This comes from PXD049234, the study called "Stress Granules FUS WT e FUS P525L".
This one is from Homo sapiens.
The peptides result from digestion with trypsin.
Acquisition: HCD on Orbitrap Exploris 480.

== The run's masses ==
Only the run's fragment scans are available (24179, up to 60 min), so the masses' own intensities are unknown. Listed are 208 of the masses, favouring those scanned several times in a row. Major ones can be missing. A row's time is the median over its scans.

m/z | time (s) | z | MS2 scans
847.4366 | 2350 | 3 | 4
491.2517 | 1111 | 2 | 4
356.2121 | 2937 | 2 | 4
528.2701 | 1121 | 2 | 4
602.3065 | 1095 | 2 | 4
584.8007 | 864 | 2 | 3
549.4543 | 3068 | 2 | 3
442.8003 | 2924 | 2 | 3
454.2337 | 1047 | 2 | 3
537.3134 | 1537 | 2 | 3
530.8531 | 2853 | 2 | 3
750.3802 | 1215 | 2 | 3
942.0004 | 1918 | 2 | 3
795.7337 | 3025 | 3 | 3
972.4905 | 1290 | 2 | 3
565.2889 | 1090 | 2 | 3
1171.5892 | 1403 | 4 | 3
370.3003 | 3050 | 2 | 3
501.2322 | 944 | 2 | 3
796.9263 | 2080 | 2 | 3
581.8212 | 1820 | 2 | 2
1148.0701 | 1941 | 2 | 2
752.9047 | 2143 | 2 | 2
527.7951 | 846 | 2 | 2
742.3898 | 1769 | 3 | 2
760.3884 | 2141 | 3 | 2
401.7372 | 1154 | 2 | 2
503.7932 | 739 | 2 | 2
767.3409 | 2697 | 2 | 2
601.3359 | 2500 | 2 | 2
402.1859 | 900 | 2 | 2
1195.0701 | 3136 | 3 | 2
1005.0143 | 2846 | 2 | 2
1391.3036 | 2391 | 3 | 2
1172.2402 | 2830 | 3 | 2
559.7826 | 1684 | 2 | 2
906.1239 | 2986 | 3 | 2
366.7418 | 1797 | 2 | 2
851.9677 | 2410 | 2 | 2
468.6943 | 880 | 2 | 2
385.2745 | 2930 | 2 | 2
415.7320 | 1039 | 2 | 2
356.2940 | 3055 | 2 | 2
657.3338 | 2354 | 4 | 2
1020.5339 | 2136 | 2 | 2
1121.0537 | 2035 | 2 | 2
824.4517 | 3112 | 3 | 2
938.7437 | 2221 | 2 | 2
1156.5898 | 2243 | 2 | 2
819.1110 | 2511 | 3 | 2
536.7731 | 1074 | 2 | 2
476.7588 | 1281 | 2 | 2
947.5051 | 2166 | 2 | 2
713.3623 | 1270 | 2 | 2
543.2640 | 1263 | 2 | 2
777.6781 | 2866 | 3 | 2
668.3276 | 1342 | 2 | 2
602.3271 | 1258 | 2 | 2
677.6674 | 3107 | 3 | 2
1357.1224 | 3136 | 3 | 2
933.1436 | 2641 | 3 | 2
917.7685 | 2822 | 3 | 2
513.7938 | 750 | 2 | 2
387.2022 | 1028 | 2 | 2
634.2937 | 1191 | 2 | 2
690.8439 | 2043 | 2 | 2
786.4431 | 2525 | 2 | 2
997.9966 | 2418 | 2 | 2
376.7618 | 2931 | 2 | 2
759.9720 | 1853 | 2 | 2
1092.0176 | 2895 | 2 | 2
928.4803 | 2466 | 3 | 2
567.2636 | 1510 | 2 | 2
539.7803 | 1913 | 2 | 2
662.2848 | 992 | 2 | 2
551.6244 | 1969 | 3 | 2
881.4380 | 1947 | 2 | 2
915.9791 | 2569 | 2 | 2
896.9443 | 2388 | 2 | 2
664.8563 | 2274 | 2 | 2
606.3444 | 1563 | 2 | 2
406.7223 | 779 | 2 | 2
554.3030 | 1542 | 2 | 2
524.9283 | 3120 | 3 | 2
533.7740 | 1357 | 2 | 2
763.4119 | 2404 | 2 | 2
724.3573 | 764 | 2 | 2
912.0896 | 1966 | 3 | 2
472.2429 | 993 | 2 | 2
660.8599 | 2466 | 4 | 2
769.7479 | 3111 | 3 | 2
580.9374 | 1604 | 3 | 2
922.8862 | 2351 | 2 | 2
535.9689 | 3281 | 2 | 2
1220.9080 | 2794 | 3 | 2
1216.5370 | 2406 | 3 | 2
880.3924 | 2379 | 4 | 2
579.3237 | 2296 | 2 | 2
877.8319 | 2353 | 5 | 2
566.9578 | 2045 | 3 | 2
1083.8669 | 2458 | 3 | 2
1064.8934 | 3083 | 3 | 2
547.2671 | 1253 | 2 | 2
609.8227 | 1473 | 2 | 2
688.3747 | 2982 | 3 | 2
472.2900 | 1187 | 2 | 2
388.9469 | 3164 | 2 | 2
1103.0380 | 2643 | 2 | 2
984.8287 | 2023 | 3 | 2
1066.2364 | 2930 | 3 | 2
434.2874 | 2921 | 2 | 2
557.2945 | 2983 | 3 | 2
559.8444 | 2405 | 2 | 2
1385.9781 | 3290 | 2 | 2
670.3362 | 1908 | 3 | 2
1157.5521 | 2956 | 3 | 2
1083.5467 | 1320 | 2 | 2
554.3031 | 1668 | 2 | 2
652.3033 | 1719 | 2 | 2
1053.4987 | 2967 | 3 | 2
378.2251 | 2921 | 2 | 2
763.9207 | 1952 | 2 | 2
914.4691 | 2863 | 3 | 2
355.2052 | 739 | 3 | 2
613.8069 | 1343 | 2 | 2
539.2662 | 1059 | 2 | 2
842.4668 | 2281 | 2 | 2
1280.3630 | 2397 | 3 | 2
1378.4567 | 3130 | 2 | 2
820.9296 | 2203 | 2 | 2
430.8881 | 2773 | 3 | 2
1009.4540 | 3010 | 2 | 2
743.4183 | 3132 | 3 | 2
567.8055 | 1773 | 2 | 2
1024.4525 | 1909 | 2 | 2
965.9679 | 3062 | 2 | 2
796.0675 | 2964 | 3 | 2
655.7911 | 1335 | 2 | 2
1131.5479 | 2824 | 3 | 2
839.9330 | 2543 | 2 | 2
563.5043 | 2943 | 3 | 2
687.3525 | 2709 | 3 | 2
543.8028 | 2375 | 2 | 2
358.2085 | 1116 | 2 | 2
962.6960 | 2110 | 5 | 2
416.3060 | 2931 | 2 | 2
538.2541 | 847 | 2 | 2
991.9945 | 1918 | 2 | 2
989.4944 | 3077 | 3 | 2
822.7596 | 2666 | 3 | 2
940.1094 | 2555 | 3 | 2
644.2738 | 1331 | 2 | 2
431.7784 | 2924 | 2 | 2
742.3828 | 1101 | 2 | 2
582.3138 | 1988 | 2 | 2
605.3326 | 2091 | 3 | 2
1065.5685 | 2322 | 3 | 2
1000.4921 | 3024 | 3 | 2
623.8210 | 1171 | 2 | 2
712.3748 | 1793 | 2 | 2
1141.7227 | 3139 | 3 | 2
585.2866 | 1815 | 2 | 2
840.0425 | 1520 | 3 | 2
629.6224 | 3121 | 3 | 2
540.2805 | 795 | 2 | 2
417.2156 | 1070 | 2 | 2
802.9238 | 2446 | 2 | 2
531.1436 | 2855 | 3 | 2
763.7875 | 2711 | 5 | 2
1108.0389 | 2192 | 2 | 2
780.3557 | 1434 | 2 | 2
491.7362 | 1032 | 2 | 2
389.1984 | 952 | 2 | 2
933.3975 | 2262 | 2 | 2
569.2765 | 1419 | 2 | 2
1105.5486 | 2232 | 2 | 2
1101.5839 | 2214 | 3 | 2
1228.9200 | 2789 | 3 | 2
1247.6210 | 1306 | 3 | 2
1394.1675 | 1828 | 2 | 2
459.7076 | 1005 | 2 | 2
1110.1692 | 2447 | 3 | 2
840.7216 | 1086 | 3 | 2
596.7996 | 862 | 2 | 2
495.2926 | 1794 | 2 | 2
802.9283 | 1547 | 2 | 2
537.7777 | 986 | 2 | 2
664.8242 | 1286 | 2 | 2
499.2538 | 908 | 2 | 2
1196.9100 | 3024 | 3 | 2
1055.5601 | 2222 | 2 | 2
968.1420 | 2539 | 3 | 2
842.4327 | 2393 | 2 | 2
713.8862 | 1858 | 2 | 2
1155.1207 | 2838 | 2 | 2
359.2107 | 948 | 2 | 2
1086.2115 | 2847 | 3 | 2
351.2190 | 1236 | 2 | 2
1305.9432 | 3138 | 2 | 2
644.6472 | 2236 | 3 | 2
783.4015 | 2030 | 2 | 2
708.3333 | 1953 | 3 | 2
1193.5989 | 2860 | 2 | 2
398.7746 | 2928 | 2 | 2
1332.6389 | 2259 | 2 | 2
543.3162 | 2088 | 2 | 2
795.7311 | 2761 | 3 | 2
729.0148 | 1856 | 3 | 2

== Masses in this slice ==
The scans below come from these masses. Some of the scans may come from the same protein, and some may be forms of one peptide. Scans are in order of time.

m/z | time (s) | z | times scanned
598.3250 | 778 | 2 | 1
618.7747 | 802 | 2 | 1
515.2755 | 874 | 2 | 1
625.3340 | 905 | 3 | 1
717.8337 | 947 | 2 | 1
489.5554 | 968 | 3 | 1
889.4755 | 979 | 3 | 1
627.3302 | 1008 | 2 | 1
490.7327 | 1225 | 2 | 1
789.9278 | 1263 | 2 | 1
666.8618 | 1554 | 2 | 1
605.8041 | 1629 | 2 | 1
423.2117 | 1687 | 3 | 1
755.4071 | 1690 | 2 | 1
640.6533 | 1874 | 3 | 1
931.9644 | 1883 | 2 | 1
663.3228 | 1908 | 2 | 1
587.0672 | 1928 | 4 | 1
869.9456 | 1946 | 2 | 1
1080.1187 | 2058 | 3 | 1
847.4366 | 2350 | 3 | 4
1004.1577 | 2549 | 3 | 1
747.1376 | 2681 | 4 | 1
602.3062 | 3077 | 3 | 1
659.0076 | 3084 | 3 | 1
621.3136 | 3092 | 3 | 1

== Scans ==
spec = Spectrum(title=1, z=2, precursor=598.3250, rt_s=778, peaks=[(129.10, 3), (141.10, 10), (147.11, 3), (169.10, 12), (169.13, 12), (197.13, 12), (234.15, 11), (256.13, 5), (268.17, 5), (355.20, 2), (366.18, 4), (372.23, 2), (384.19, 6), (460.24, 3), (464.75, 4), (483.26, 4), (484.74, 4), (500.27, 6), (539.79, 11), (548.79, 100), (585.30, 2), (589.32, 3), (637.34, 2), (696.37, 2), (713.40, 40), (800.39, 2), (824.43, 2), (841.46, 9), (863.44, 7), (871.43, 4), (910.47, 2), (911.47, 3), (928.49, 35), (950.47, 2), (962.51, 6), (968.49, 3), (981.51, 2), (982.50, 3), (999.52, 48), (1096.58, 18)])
Rank 1: VPASQPRPESK
Estimated probability: 0.99
Runners-up: n/a
Protein: Ras GTPase-activating protein-binding protein 1 (G3BP1, Q13283)
What each peak is: 147.11 y1, 234.15 y2, 460.24 y4, 713.40 y6, 841.46 y7, 928.49 y8, 464.75 y8^2+, 999.52 y9, 500.27 y9^2+, 1096.58 y10, 548.79 y10^2+, 197.13 b2, 268.17 b3, 355.20 b4, 483.26 b5, 962.51 b9, 129.10 y1-H2O, 696.37 y6-NH3, 824.43 y7-NH3, 910.47 y8-H2O, 911.47 y8-NH3, 981.51 y9-H2O, 982.50 y9-NH3, 539.79 y10-H2O^2+, 169.13 a2, 589.32 p-H2O^2+, 141.10 internal PA-CO, 169.10 internal PA, 256.13 internal PAS, 384.19 internal PASQ, 637.34 internal PASQPR

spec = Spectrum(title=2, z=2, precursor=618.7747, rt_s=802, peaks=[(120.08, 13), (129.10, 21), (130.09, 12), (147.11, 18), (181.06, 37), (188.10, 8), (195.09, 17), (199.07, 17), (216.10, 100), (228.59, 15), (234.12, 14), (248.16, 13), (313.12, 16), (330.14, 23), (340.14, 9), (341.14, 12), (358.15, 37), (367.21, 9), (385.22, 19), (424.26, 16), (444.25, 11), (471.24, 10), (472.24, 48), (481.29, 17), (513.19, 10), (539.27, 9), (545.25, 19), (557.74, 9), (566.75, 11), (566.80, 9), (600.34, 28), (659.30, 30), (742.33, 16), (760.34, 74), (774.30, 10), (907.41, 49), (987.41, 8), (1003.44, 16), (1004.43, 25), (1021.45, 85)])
Rank 1: SQNFTNC[Carbamidomethyl]HTK
Estimated probability: 0.99
Runners-up: n/a
Protein: Ras GTPase-activating protein-binding protein 1 (G3BP1, Q13283)
What each peak is: 147.11 y1, 248.16 y2, 385.22 y3, 545.25 y4, 659.30 y5, 760.34 y6, 907.41 y7, 1021.45 y8, 216.10 b2, 330.14 b3, 129.10 y1-H2O, 130.09 y1-NH3, 367.21 y3-H2O, 742.33 y6-H2O, 1003.44 y8-H2O, 1004.43 y8-NH3, 566.75 y9-NH3^2+, 199.07 b2-NH3, 313.12 b3-NH3, 188.10 a2, 513.19 internal TNC[Carbamidomethyl]H, 120.08 imm. F

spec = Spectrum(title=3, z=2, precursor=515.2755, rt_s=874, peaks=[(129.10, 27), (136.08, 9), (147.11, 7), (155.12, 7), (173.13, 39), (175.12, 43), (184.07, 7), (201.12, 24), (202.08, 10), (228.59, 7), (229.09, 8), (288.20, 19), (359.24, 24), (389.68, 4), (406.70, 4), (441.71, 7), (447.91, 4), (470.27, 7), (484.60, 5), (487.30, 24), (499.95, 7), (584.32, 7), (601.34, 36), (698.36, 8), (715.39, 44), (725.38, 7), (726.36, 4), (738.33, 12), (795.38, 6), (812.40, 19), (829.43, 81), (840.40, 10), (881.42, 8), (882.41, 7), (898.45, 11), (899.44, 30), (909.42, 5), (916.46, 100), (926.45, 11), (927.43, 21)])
Rank 1: LSNNNQALR
Estimated probability: 0.99
Runners-up: n/a
Protein: Ras GTPase-activating protein-binding protein 1 (G3BP1, Q13283)
What each peak is: 175.12 y1, 288.20 y2, 359.24 y3, 487.30 y4, 601.34 y5, 715.39 y6, 829.43 y7, 916.46 y8, 201.12 b2, 470.27 y4-NH3, 584.32 y5-NH3, 698.36 y6-NH3, 812.40 y7-NH3, 406.70 y7-NH3^2+, 898.45 y8-H2O, 899.44 y8-NH3, 173.13 a2, 184.07 internal SN-H2O, 202.08 internal SN, 229.09 internal NN

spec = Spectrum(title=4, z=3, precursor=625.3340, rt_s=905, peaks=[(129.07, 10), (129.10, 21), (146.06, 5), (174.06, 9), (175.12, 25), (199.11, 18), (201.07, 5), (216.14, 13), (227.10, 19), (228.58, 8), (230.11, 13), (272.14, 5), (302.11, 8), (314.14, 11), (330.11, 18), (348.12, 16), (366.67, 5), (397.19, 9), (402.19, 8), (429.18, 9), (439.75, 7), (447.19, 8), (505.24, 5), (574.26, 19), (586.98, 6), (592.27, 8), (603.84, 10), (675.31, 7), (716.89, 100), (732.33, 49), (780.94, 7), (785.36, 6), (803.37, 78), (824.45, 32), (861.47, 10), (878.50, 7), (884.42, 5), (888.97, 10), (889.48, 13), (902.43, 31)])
Rank 1: PESKPESQIPPQRPQR
Estimated probability: 0.90
Runners-up: n/a
Protein: Ras GTPase-activating protein-binding protein 1 (G3BP1, Q13283)
What each peak is: 175.12 y1, 878.50 y7, 439.75 y7^2+, 603.84 y10^2+, 716.89 y12^2+, 780.94 y13^2+, 824.45 y14^2+, 888.97 y15^2+, 227.10 b2, 314.14 b3, 861.47 y7-NH3, 199.11 a2, 889.48 y15^2+ isotope

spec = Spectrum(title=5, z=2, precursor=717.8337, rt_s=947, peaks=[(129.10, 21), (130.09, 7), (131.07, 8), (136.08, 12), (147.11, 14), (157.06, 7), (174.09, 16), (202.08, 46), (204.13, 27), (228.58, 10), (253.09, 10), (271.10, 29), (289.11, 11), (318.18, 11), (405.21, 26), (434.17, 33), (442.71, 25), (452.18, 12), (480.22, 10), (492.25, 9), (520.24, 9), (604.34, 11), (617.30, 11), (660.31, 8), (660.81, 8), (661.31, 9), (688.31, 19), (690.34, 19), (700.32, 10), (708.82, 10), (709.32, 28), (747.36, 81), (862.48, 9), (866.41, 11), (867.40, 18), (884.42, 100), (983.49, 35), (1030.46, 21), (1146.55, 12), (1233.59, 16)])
Rank 1: NSSYVHGGLDSNGK
Estimated probability: 0.99
Runners-up: n/a
Protein: Ras GTPase-activating protein-binding protein 1 (G3BP1, Q13283)
What each peak is: 147.11 y1, 204.13 y2, 318.18 y3, 405.21 y4, 520.24 y5, 690.34 y7, 747.36 y8, 884.42 y9, 442.71 y9^2+, 983.49 y10, 492.25 y10^2+, 1146.55 y11, 1233.59 y12, 617.30 y12^2+, 660.81 y13^2+, 202.08 b2, 289.11 b3, 452.18 b4, 688.31 b6, 1030.46 b10, 129.10 y1-H2O, 130.09 y1-NH3, 866.41 y9-H2O, 867.40 y9-NH3, 271.10 b3-H2O, 434.17 b4-H2O, 174.09 a2, 660.31 a6, 709.32 p-NH3^2+, 136.08 imm. Y, 661.31 y13^2+ isotope

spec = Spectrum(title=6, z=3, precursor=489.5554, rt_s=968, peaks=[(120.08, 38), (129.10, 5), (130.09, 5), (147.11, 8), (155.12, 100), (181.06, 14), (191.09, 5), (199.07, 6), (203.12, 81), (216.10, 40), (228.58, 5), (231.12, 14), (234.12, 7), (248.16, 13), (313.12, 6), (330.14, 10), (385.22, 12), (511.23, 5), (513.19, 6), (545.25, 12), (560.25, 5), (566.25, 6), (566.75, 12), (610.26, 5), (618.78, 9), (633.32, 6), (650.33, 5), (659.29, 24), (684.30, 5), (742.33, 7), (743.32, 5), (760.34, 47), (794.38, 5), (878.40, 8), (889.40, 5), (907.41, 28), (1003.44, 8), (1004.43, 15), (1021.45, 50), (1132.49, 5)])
Compared with scan 2, this peptide measures about 230.11 Da heavier. Recurring here: scan 2's y1, y2, y3, y4, y5, y6, y7 and y8. Shifted by that mass: scan 2's b3 to 560.25 (b5 here).
Rank 1: VMSQNFTNC[Carbamidomethyl]HTK
Estimated probability: 0.99
Runners-up: n/a
Protein: Ras GTPase-activating protein-binding protein 1 (G3BP1, Q13283)
What each peak is: 147.11 y1, 248.16 y2, 385.22 y3, 545.25 y4, 659.29 y5, 760.34 y6, 907.41 y7, 1021.45 y8, 511.23 y8^2+, 618.78 y10^2+, 684.30 y11^2+, 231.12 b2, 560.25 b5, 129.10 y1-H2O, 130.09 y1-NH3, 742.33 y6-H2O, 743.32 y6-NH3, 889.40 y7-H2O, 1003.44 y8-H2O, 1004.43 y8-NH3, 1132.49 y9-NH3, 566.25 y9-H2O^2+, 566.75 y9-NH3^2+, 203.12 a2, 216.10 internal SQ, 330.14 internal SQN, 513.19 internal TNC[Carbamidomethyl]H, 120.08 imm. F

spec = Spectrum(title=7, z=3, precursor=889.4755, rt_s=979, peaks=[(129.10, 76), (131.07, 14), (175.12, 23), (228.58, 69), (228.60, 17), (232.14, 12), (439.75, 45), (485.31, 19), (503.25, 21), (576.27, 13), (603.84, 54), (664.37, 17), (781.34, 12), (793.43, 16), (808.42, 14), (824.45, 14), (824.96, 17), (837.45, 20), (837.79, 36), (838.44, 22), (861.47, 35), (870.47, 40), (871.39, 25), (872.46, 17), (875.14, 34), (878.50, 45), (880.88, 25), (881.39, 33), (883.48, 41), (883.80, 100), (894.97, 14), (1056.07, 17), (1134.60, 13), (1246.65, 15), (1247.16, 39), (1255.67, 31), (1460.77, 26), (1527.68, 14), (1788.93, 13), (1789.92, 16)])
Rank 1: [Carbamidomethyl]-VPASQPRPESKPESQIPPQRPQR
Estimated probability: 0.35
Runners-up: n/a
Protein: Ras GTPase-activating protein-binding protein 1 (G3BP1, Q13283), if the peptide is right
What each peak is: 175.12 y1, 878.50 y7, 439.75 y7^2+, 603.84 y10^2+, 824.45 y14^2+, 1255.67 y22^2+, 837.45 y22^3+, 793.43 b7, 1460.77 b13, 1788.93 b16, 894.97 b16^2+, 1246.65 b22^2+, 861.47 y7-NH3, 1247.16 y22-NH3^2+, 872.46 b8-H2O, 129.10 a1, 883.48 p-H2O^3+, 883.80 p-NH3^3+, 824.96 y14^2+ isotope, 837.79 y22^3+ isotope, 1789.92 b16 isotope

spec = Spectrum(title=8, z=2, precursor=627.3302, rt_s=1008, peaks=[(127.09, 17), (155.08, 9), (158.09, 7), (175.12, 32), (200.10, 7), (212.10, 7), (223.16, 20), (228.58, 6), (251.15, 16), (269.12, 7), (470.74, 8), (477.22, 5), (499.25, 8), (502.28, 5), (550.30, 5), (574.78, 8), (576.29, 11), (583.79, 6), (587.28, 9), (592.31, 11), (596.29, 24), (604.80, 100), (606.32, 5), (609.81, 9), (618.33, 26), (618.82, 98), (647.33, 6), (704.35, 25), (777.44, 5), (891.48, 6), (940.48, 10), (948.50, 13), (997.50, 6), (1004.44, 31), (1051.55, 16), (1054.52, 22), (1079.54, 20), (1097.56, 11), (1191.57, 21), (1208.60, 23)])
Rank 1: GPGGPR[Dimethyl]GGLGGGMR
Estimated probability: 0.85
Runners-up: n/a
Protein: Ras GTPase-activating protein-binding protein 1 (G3BP1, Q13283)
What each peak is: 175.12 y1, 477.22 y5, 647.33 y7, 704.35 y8, 155.08 b2, 212.10 b3, 269.12 b4, 777.44 b9, 891.48 b11, 948.50 b12, 1079.54 b13, 158.09 y1-NH3, 127.09 a2, 1051.55 a13, 618.33 p-H2O^2+, 618.82 p-NH3^2+

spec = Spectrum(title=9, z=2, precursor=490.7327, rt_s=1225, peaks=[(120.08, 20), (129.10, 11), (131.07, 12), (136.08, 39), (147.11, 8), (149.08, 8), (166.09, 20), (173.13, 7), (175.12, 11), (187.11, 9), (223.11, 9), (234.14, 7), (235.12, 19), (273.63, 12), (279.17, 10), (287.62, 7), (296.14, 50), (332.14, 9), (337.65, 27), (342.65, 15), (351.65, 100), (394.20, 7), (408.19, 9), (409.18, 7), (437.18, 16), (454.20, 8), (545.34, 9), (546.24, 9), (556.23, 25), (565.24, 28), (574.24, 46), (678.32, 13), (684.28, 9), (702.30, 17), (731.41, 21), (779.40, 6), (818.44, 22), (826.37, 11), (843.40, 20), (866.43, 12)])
Rank 1: HPDSHQLF
Estimated probability: 0.99
Runners-up: n/a
Protein: Ras GTPase-activating protein-binding protein 1 (G3BP1, Q13283)
What each peak is: 166.09 y1, 279.17 y2, 843.40 y7, 235.12 b2, 437.18 b4, 574.24 b5, 287.62 b5^2+, 702.30 b6, 351.65 b6^2+, 408.19 b7^2+, 826.37 y7-NH3, 332.14 b3-H2O, 556.23 b5-H2O, 684.28 b6-H2O, 342.65 b6-H2O^2+, 409.18 a4, 546.24 a5, 565.24 internal PDSHQ, 678.32 internal PDSHQL, 120.08 imm. F

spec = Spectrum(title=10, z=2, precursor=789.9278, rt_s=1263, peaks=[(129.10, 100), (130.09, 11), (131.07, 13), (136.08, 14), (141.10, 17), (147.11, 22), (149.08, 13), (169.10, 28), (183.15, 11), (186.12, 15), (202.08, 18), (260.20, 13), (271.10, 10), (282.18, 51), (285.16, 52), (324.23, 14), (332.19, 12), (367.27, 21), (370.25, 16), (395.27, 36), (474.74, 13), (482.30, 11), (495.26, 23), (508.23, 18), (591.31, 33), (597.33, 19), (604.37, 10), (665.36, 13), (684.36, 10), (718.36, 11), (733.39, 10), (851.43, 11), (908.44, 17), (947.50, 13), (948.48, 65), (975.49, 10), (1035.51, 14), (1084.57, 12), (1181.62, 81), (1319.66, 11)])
Rank 1: IGNLPHEVDKSELK
Estimated probability: 0.99
Runners-up: n/a
Protein: Ras GTPase-activating protein-binding protein 1 (G3BP1, Q13283)
What each peak is: 147.11 y1, 260.20 y2, 604.37 y5, 947.50 y8, 1084.57 y9, 1181.62 y10, 591.31 y10^2+, 733.39 y13^2+, 285.16 b3, 975.49 b9, 1319.66 b12, 129.10 y1-H2O, 130.09 y1-NH3

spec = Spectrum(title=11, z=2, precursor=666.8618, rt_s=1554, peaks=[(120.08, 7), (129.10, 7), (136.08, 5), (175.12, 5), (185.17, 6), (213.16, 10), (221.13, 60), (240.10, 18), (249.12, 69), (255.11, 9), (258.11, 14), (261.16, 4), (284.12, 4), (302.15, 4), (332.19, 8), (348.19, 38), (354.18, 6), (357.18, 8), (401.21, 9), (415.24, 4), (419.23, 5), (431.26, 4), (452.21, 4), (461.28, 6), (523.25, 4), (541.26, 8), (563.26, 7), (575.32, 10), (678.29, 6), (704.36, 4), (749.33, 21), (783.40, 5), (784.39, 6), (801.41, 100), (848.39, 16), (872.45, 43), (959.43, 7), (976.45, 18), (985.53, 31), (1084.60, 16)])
Rank 1: TFVLAPEGSVANK
Estimated probability: 0.99
Runners-up: n/a
Protein: Ras GTPase-activating protein-binding protein 1 (G3BP1, Q13283)
What each peak is: 261.16 y2, 332.19 y3, 431.26 y4, 575.32 y6, 704.36 y7, 801.41 y8, 401.21 y8^2+, 872.45 y9, 985.53 y10, 1084.60 y11, 249.12 b2, 348.19 b3, 461.28 b4, 129.10 y1-H2O, 783.40 y8-H2O, 784.39 y8-NH3, 221.13 a2, 185.17 internal VL-CO, 213.16 internal VL, 284.12 internal PEG, 541.26 internal PEGSVA, 120.08 imm. F

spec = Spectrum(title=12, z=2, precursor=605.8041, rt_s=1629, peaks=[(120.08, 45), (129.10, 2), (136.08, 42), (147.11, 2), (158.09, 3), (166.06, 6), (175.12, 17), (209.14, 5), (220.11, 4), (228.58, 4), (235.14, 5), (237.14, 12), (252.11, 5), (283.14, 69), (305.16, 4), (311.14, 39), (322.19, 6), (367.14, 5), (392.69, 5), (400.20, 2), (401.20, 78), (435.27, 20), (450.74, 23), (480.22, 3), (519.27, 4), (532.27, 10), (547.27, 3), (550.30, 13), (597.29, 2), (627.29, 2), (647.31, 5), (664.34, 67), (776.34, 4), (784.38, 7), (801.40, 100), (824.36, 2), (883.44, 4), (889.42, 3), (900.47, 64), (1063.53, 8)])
Rank 1: FYVHNDIFR
Estimated probability: 0.99
Runners-up: n/a
Protein: Ras GTPase-activating protein-binding protein 1 (G3BP1, Q13283)
What each peak is: 175.12 y1, 322.19 y2, 435.27 y3, 550.30 y4, 664.34 y5, 801.40 y6, 401.20 y6^2+, 900.47 y7, 450.74 y7^2+, 1063.53 y8, 532.27 y8^2+, 311.14 b2, 547.27 b4, 776.34 b6, 889.42 b7, 158.09 y1-NH3, 305.16 y2-NH3, 647.31 y5-NH3, 784.38 y6-NH3, 392.69 y6-NH3^2+, 883.44 y7-NH3, 283.14 a2, 519.27 a4, 597.29 p-NH3^2+, 209.14 internal VH-CO, 237.14 internal VH, 252.11 internal HN, 367.14 internal HND, 400.20 internal YVH, 480.22 internal HNDI, 120.08 imm. F, 136.08 imm. Y

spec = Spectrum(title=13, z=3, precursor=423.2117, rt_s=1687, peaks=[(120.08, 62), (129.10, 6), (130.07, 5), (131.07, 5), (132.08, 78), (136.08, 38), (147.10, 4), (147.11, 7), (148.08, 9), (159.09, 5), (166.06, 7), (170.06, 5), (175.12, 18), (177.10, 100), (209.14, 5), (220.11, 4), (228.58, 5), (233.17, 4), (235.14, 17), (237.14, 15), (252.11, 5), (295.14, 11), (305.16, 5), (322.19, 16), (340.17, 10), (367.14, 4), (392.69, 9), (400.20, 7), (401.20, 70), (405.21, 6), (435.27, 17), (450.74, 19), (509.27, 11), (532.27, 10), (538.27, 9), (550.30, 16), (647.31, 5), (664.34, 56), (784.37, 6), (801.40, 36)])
Relative to scan 12, this peptide measures about 57.02 Da heavier. Shared peaks include scan 12's y2, y3, y4, y5, y6, y6^2+, y7^2+ and y8^2+.
Rank 1: [Carbamidomethyl]-FYVHNDIFR
Estimated probability: 0.85
Runners-up: n/a
Protein: Ras GTPase-activating protein-binding protein 1 (G3BP1, Q13283)
What each peak is: 175.12 y1, 322.19 y2, 435.27 y3, 550.30 y4, 664.34 y5, 801.40 y6, 401.20 y6^2+, 450.74 y7^2+, 532.27 y8^2+, 305.16 y2-NH3, 647.31 y5-NH3, 784.37 y6-NH3, 392.69 y6-NH3^2+, 177.10 a1, 340.17 a2, 209.14 internal VH-CO, 237.14 internal VH, 252.11 internal HN, 367.14 internal HND, 400.20 internal YVH, 120.08 imm. F, 136.08 imm. Y

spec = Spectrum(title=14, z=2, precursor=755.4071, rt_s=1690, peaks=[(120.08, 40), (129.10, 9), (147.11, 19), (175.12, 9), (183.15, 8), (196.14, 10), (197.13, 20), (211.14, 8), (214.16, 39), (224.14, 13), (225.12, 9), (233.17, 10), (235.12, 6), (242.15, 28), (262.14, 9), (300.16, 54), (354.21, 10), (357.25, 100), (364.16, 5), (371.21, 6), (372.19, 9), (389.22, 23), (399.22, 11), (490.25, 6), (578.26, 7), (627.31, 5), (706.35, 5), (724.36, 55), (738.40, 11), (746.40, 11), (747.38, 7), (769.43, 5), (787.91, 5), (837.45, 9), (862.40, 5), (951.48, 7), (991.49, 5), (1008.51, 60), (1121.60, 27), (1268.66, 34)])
Rank 1: QLFIGNLPHEVDK
Estimated probability: 0.99
Runners-up: n/a
Protein: Ras GTPase-activating protein-binding protein 1 (G3BP1, Q13283)
What each peak is: 147.11 y1, 262.14 y2, 490.25 y4, 627.31 y5, 724.36 y6, 837.45 y7, 1008.51 y9, 1121.60 y10, 1268.66 y11, 242.15 b2, 389.22 b3, 129.10 y1-H2O, 706.35 y6-H2O, 991.49 y9-NH3, 224.14 b2-H2O, 225.12 b2-NH3, 371.21 b3-H2O, 372.19 b3-NH3, 769.43 b7-NH3, 214.16 a2, 746.40 p-H2O^2+, 183.15 internal LP-CO, 211.14 internal LP, 235.12 internal PH, 364.16 internal PHE, 578.26 internal PHEVD, 120.08 imm. F

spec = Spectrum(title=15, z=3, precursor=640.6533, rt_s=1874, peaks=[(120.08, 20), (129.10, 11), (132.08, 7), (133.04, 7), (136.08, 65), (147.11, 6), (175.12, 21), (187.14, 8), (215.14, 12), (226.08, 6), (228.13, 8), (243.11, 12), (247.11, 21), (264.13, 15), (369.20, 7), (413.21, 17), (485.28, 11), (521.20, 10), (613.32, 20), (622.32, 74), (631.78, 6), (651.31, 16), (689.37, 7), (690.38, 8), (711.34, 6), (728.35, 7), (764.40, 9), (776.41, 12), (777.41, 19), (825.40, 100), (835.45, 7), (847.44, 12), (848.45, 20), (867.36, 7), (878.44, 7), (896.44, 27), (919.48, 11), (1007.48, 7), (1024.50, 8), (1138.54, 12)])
Rank 1: QYYTLLNQAPDMLH[Carbamidomethyl]R
Estimated probability: 0.90
Runners-up: n/a
Protein: Ras GTPase-activating protein-binding protein 1 (G3BP1, Q13283)
What each peak is: 175.12 y1, 369.20 y2, 613.32 y4, 728.35 y5, 825.40 y6, 413.21 y6^2+, 1138.54 y9, 651.31 b5-H2O, 764.40 b6-H2O, 878.44 b7-H2O, 1007.48 b8-NH3, 264.13 a2, 187.14 internal TL-CO, 215.14 internal TL, 228.13 internal LN, 243.11 internal NQ, 136.08 imm. Y

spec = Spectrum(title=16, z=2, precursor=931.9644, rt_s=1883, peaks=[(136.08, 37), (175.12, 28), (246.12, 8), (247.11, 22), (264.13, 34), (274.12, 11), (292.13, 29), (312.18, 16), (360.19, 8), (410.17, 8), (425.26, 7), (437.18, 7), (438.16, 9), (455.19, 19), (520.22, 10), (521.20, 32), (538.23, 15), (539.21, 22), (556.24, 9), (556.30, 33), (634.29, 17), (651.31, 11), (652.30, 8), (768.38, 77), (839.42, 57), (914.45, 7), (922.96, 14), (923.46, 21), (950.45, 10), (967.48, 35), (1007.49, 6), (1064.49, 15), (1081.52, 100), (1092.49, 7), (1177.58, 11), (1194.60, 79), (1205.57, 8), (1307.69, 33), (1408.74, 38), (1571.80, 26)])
Compared with scan 15, the neutral mass is about 57.02 Da lighter. The peaks in common include that scan's y1. Shifted by that mass: scan 15's y2 to 312.18, y4 to 556.30, y6 to 768.38, y9 to 1081.52.
Rank 1: QYYTLLNQAPDMLHR
Estimated probability: 0.99
Runners-up: n/a
Protein: Ras GTPase-activating protein-binding protein 1 (G3BP1, Q13283)
What each peak is: 175.12 y1, 312.18 y2, 425.26 y3, 556.30 y4, 768.38 y6, 839.42 y7, 967.48 y8, 1081.52 y9, 1194.60 y10, 1307.69 y11, 1408.74 y12, 1571.80 y13, 292.13 b2, 455.19 b3, 556.24 b4, 950.45 y8-NH3, 1064.49 y9-NH3, 1177.58 y10-NH3, 274.12 b2-H2O, 437.18 b3-H2O, 438.16 b3-NH3, 538.23 b4-H2O, 539.21 b4-NH3, 651.31 b5-H2O, 652.30 b5-NH3, 1007.49 b8-NH3, 264.13 a2, 922.96 p-H2O^2+, 923.46 p-NH3^2+, 136.08 imm. Y

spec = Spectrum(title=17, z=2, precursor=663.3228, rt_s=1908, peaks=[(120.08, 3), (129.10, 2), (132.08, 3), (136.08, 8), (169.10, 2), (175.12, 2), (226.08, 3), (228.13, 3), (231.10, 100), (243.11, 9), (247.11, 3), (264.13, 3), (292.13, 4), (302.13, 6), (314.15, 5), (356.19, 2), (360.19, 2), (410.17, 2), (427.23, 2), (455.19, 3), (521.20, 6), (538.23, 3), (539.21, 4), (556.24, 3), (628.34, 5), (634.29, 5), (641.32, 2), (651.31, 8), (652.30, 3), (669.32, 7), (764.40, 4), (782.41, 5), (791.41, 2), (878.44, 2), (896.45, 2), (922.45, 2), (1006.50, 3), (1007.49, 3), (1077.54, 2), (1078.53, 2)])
Against scan 16, the neutral mass is about 537.28 Da lighter. Recurring here: scan 16's b2, b3 and b4. Shifted by that mass: that scan's y6 to 231.10 (y2 here), y7 to 302.13 (y3 here).
Rank 1: QYYTLLNQAPD
Estimated probability: 0.99
Runners-up: n/a
Protein: Ras GTPase-activating protein-binding protein 1 (G3BP1, Q13283)
What each peak is: 231.10 y2, 302.13 y3, 292.13 b2, 455.19 b3, 556.24 b4, 669.32 b5, 782.41 b6, 896.45 b7, 538.23 b4-H2O, 539.21 b4-NH3, 651.31 b5-H2O, 652.30 b5-NH3, 764.40 b6-H2O, 878.44 b7-H2O, 1006.50 b8-H2O, 1007.49 b8-NH3, 1077.54 b9-H2O, 1078.53 b9-NH3, 264.13 a2, 169.10 internal AP, 228.13 internal LN, 243.11 internal NQ, 314.15 internal NQA, 356.19 internal LNQ, 427.23 internal LNQA, 136.08 imm. Y

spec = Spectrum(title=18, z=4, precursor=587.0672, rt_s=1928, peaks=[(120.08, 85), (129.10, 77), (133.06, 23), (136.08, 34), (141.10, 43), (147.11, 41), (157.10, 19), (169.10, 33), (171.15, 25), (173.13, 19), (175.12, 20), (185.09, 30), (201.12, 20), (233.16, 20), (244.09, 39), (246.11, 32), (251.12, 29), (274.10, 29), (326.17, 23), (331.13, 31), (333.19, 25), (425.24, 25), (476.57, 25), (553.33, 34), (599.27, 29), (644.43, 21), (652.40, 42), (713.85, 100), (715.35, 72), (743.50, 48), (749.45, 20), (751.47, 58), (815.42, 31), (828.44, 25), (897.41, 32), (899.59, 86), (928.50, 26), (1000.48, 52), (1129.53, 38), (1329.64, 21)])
Rank 1: VVKPLDVPAPSLEGDLGSTHWK
Estimated probability: 0.90
Runners-up: n/a
Protein: Synemin (SYNM, O15061)
What each peak is: 147.11 y1, 333.19 y2, 715.35 y6, 828.44 y7, 1000.48 y9, 1129.53 y10, 1329.64 y12, 713.85 y13^2+, 652.40 b6, 751.47 b7, 129.10 y1-H2O, 171.15 a2, 246.11 internal GST, 326.17 internal PLD, 425.24 internal PLDV, 599.27 internal PSLEGD

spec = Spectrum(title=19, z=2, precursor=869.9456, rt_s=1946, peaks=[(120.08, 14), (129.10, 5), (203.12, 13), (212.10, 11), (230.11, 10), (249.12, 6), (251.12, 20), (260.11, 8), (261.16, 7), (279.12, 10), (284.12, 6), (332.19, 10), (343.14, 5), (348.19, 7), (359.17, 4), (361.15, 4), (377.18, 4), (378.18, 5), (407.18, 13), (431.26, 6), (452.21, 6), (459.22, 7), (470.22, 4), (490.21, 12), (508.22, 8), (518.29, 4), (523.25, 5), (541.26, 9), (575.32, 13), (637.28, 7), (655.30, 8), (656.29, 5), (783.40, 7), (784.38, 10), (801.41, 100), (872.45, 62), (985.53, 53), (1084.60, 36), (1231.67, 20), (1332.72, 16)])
Relative to scan 11, this peptide measures about 406.17 Da heavier. Shared peaks include scan 11's y2, y3, y4, y6, y8, y9, y10 and y11. Shifted by that mass: that scan's b2 to 655.30 (b5 here).
Rank 1: FMQTFVLAPEGSVANK
Estimated probability: 0.99
Runners-up: n/a
Protein: Ras GTPase-activating protein-binding protein 1 (G3BP1, Q13283)
What each peak is: 261.16 y2, 332.19 y3, 431.26 y4, 518.29 y5, 575.32 y6, 801.41 y8, 872.45 y9, 985.53 y10, 1084.60 y11, 1231.67 y12, 1332.72 y13, 279.12 b2, 407.18 b3, 508.22 b4, 655.30 b5, 129.10 y1-H2O, 783.40 y8-H2O, 784.38 y8-NH3, 490.21 b4-H2O, 637.28 b5-H2O, 251.12 a2, 212.10 internal QT-H2O, 230.11 internal QT, 249.12 internal TF, 260.11 internal MQ, 284.12 internal PEG, 343.14 internal MQT-H2O, 348.19 internal TFV, 359.17 internal QTF-H2O, 361.15 internal MQT, 377.18 internal QTF, 470.22 internal PEGSV, 541.26 internal PEGSVA, 120.08 imm. F

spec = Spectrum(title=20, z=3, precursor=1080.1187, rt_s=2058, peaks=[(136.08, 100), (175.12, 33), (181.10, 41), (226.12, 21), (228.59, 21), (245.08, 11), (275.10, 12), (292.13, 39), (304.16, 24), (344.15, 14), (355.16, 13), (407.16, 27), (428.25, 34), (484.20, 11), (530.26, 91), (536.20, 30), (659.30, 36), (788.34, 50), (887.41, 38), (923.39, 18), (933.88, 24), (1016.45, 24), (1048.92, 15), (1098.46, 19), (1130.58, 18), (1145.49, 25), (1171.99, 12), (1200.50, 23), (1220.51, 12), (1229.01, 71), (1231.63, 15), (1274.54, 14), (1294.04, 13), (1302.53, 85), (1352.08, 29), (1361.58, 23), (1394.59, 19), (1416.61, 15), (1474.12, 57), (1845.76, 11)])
Rank 1: YQDEVFGGFVTEPQEESEEEVEEPEER plus a sodium ion in place of a proton (+21.982 Da), site not determined
Estimated probability: 0.90
Runners-up: n/a
Protein: Ras GTPase-activating protein-binding protein 1 (G3BP1, Q13283)
What each peak is: 175.12 y1, 304.16 y2, 530.26 y4, 659.30 y5, 788.34 y6, 887.41 y7, 1016.45 y8, 1145.49 y9, 1274.54 y10, 1361.58 y11, 1048.92 y17^2+, 1098.46 y18^2+, 1171.99 y19^2+, 1200.50 y20^2+, 1229.01 y21^2+, 1352.08 y23^2+, 1416.61 y24^2+, 1474.12 y25^2+, 292.13 b2, 407.16 b3, 536.20 b4, 1394.59 b12, 1220.51 y21-NH3^2+, 1294.04 y22-NH3^2+, 275.10 b2-NH3, 226.12 internal PQ, 245.08 internal DE, 344.15 internal DEV, 355.16 internal PQE, 484.20 internal PQEE, 136.08 imm. Y

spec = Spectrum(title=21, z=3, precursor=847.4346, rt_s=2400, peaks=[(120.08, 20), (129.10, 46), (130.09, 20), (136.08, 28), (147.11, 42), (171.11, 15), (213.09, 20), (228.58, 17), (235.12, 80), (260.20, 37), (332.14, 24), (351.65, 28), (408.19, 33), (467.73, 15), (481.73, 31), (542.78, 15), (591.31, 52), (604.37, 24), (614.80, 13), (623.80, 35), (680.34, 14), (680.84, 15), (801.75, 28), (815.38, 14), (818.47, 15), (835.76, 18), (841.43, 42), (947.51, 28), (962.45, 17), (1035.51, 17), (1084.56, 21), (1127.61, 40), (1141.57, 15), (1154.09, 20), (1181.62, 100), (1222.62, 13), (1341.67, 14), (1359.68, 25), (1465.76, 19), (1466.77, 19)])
Relative to scan 10, this peptide measures about 961.44 Da heavier. The peaks in common include that scan's y1, y2, y5, y8, y9, y10 and y10^2+.
Rank 1: HPDSHQLFIGNLPHEVDKSELK
Estimated probability: 0.99
Runners-up: n/a
Protein: Ras GTPase-activating protein-binding protein 1 (G3BP1, Q13283)
What each peak is: 147.11 y1, 260.20 y2, 604.37 y5, 818.47 y7, 947.51 y8, 1084.56 y9, 542.78 y9^2+, 1181.62 y10, 591.31 y10^2+, 1465.76 y13, 801.75 y21^3+, 235.12 b2, 351.65 b6^2+, 815.38 b7, 408.19 b7^2+, 962.45 b8, 481.73 b8^2+, 623.80 b11^2+, 1359.68 b12, 680.34 b12^2+, 129.10 y1-H2O, 130.09 y1-NH3, 332.14 b3-H2O, 614.80 b11-H2O^2+, 1341.67 b12-H2O, 841.43 p-H2O^3+, 171.11 internal IG, 213.09 internal PD, 120.08 imm. F, 680.84 b12^2+ isotope, 1466.77 y13 isotope

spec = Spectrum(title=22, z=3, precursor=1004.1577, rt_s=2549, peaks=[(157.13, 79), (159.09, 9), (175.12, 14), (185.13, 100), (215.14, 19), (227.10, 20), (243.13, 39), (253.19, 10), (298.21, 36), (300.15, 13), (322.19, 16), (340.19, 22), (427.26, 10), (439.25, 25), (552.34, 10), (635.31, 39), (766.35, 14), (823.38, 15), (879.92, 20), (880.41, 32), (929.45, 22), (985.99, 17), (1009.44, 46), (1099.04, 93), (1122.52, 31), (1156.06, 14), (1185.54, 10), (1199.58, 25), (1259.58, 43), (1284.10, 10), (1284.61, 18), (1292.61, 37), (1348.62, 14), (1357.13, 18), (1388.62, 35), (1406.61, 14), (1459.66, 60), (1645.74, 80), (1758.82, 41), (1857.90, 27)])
Rank 1: ALLEGESNPEIVIWAEHVE[Methyl]NMPSEFR
Estimated probability: 0.25
Runners-up: n/a
Protein: Synemin (SYNM, O15061), if the peptide is right
What each peak is: 175.12 y1, 322.19 y2, 635.31 y5, 766.35 y6, 880.41 y7, 1122.52 y9, 1259.58 y10, 1388.62 y11, 1459.66 y12, 1645.74 y13, 823.38 y13^2+, 1758.82 y14, 879.92 y14^2+, 1857.90 y15, 929.45 y15^2+, 985.99 y16^2+, 1099.04 y18^2+, 1156.06 y19^2+, 1199.58 y20^2+, 1292.61 y22^2+, 1357.13 y23^2+, 185.13 b2, 298.21 b3, 427.26 b4, 1284.10 y22-NH3^2+, 1348.62 y23-NH3^2+, 157.13 a2, 215.14 internal LE-CO, 227.10 internal PE, 243.13 internal LE, 300.15 internal LEG, 340.19 internal PEI, 439.25 internal PEIV, 552.34 internal PEIVI, 159.09 imm. W, 1284.61 y22-NH3^2+ isotope

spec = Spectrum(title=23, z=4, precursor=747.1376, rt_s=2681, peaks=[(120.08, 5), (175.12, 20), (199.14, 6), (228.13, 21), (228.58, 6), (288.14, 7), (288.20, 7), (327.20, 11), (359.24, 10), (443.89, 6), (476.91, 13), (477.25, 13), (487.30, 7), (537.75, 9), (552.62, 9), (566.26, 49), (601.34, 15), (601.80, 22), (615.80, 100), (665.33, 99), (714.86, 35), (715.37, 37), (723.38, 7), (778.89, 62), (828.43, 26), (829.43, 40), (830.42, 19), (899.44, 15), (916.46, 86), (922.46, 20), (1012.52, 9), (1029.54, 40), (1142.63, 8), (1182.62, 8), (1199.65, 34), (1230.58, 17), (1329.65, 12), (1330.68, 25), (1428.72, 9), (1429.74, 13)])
Relative to scan 3, this peptide measures about 1955.98 Da heavier. Recurring here: that scan's y1, y2, y3, y4, y5, y7 and y8.
Rank 1: HVDAHATLNDGVVVQVMGLLSNNNQALR
Estimated probability: 0.99
Runners-up: n/a
Protein: Ras GTPase-activating protein-binding protein 1 (G3BP1, Q13283)
What each peak is: 175.12 y1, 288.20 y2, 359.24 y3, 487.30 y4, 601.34 y5, 829.43 y7, 916.46 y8, 1029.54 y9, 1142.63 y10, 1199.65 y11, 1330.68 y12, 537.75 b10^2+, 566.26 b11^2+, 1230.58 b12, 615.80 b12^2+, 1329.65 b13, 665.33 b13^2+, 443.89 b13^3+, 1428.72 b14, 714.86 b14^2+, 476.91 b14^3+, 778.89 b15^2+, 828.43 b16^2+, 552.62 b16^3+, 922.46 b18^2+, 899.44 y8-NH3, 1012.52 y9-NH3, 1182.62 y11-NH3, 199.14 internal VV, 228.13 internal LN, 288.14 internal VMG, 327.20 internal VVQ, 477.25 b14^3+ isotope, 715.37 b14^2+ isotope, 1429.74 b14 isotope

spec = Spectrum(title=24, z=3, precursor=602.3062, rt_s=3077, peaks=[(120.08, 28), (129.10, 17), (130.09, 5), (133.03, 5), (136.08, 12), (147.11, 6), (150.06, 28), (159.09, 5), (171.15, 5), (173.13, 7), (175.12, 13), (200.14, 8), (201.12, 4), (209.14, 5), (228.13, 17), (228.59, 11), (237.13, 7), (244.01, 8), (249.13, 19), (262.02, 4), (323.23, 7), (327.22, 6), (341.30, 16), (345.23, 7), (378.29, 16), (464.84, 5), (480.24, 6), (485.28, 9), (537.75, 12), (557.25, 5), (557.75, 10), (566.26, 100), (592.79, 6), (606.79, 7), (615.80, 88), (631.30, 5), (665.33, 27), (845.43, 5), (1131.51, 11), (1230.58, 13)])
Against scan 23, the neutral mass is about 1180.62 Da lighter. The peaks in common include that scan's b10^2+, b11^2+, b12, b12^2+ and b13^2+. Moved by the same mass: scan 23's y12 to 150.06 (y1 here).
Rank 1: HVDAHATLNDGVVVQVM
Estimated probability: 0.99
Runners-up: n/a
Protein: Ras GTPase-activating protein-binding protein 1 (G3BP1, Q13283)
What each peak is: 150.06 y1, 249.13 y2, 237.13 b2, 631.30 b6, 845.43 b8, 480.24 b9^2+, 537.75 b10^2+, 1131.51 b11, 566.26 b11^2+, 1230.58 b12, 615.80 b12^2+, 665.33 b13^2+, 557.25 b11-H2O^2+, 557.75 b11-NH3^2+, 606.79 b12-H2O^2+, 209.14 a2, 200.14 internal LN-CO, 228.13 internal LN

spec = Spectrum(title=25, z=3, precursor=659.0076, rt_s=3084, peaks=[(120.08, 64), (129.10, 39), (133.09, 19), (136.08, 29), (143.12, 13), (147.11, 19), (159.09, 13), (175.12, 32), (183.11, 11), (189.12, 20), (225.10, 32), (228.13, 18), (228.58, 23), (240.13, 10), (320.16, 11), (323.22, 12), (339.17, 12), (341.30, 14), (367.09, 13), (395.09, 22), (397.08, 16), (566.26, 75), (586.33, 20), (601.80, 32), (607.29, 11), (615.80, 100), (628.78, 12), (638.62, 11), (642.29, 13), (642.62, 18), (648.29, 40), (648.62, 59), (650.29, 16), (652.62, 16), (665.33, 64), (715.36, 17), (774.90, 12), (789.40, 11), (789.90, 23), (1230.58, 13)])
Compared with scan 24, this peptide measures about 170.10 Da heavier. Shared peaks include scan 24's b11^2+, b12, b12^2+ and b13^2+. Moved by the same mass: that scan's y1 to 320.16 (y3 here).
Rank 1: HVDAHATLNDGVVVQVMGL
Estimated probability: 0.90
Runners-up: n/a
Protein: Ras GTPase-activating protein-binding protein 1 (G3BP1, Q13283)
What each peak is: 189.12 y2, 320.16 y3, 566.26 b11^2+, 1230.58 b12, 615.80 b12^2+, 665.33 b13^2+, 607.29 b12-NH3^2+

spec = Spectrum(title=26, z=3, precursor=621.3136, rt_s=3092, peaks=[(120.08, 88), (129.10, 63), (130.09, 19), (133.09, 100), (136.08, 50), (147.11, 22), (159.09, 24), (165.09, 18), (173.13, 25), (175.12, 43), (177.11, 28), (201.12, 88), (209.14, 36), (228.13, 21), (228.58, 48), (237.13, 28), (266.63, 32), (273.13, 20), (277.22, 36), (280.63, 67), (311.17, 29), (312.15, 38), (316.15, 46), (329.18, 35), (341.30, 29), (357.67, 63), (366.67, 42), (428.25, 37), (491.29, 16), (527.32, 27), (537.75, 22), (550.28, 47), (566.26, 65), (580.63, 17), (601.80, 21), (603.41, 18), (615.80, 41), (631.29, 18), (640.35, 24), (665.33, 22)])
Compared with scan 24, this peptide measures about 57.02 Da heavier. Recurring here: that scan's b2, b6, b10^2+, b11^2+, b12^2+ and b13^2+.
Rank 1: HVDAHATLNDGVVVQVMG
Estimated probability: 0.85
Runners-up: n/a
Protein: Ras GTPase-activating protein-binding protein 1 (G3BP1, Q13283)
What each peak is: 237.13 b2, 280.63 b5^2+, 631.29 b6, 316.15 b6^2+, 366.67 b7^2+, 537.75 b10^2+, 566.26 b11^2+, 615.80 b12^2+, 665.33 b13^2+, 357.67 b7-H2O^2+, 209.14 a2, 311.17 internal TLN-H2O, 329.18 internal TLN

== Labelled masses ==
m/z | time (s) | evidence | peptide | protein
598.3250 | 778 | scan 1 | VPASQPRPESK | G3BP1
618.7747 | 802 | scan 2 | SQNFTNC[Carbamidomethyl]HTK | G3BP1
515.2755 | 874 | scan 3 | LSNNNQALR | G3BP1
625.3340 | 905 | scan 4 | PESKPESQIPPQRPQR | G3BP1
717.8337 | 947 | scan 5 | NSSYVHGGLDSNGK | G3BP1
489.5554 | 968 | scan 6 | VMSQNFTNC[Carbamidomethyl]HTK | G3BP1
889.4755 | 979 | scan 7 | [Carbamidomethyl]-VPASQPRPESKPESQIPPQRPQR (only a guess) | G3BP1, if the peptide is right
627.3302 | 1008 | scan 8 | GPGGPR[Dimethyl]GGLGGGMR | G3BP1
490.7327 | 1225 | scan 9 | HPDSHQLF | G3BP1
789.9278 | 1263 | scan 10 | IGNLPHEVDKSELK | G3BP1
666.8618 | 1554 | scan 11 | TFVLAPEGSVANK | G3BP1
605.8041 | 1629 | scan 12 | FYVHNDIFR | G3BP1
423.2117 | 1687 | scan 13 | [Carbamidomethyl]-FYVHNDIFR | G3BP1
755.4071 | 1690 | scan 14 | QLFIGNLPHEVDK | G3BP1
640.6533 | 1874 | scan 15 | QYYTLLNQAPDMLH[Carbamidomethyl]R | G3BP1
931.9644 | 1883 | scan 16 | QYYTLLNQAPDMLHR | G3BP1
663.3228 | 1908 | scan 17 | QYYTLLNQAPD | G3BP1
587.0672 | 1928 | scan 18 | VVKPLDVPAPSLEGDLGSTHWK | SYNM
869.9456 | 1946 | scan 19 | FMQTFVLAPEGSVANK | G3BP1
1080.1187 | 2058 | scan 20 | YQDEVFGGFVTEPQEESEEEVEEPEER and a sodium ion in place of a proton (+21.982 Da), position not fixed by the fragments | G3BP1
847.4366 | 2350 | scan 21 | HPDSHQLFIGNLPHEVDKSELK | G3BP1
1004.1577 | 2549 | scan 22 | ALLEGESNPEIVIWAEHVE[Methyl]NMPSEFR (only a guess) | SYNM, if the peptide is right
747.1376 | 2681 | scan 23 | HVDAHATLNDGVVVQVMGLLSNNNQALR | G3BP1
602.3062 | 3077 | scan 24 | HVDAHATLNDGVVVQVM | G3BP1
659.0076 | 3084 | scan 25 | HVDAHATLNDGVVVQVMGL | G3BP1
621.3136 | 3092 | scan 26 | HVDAHATLNDGVVVQVMG | G3BP1

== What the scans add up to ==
- Scans 1, 2, 3, 4, 5, 6, 8, 9, 10, 11, 12, 13, 14, 15, 16, 17, 19, 20, 21, 23, 24, 25 and 26: 21 peptides of Ras GTPase-activating protein-binding protein 1 (G3BP1, Q13283). These scans cover residues 18-32, 37-50, 65-76, 79-106, 108-159, 277-299, 336-357 and 430-443 of its 466 residues. Scan 7 may belong here too.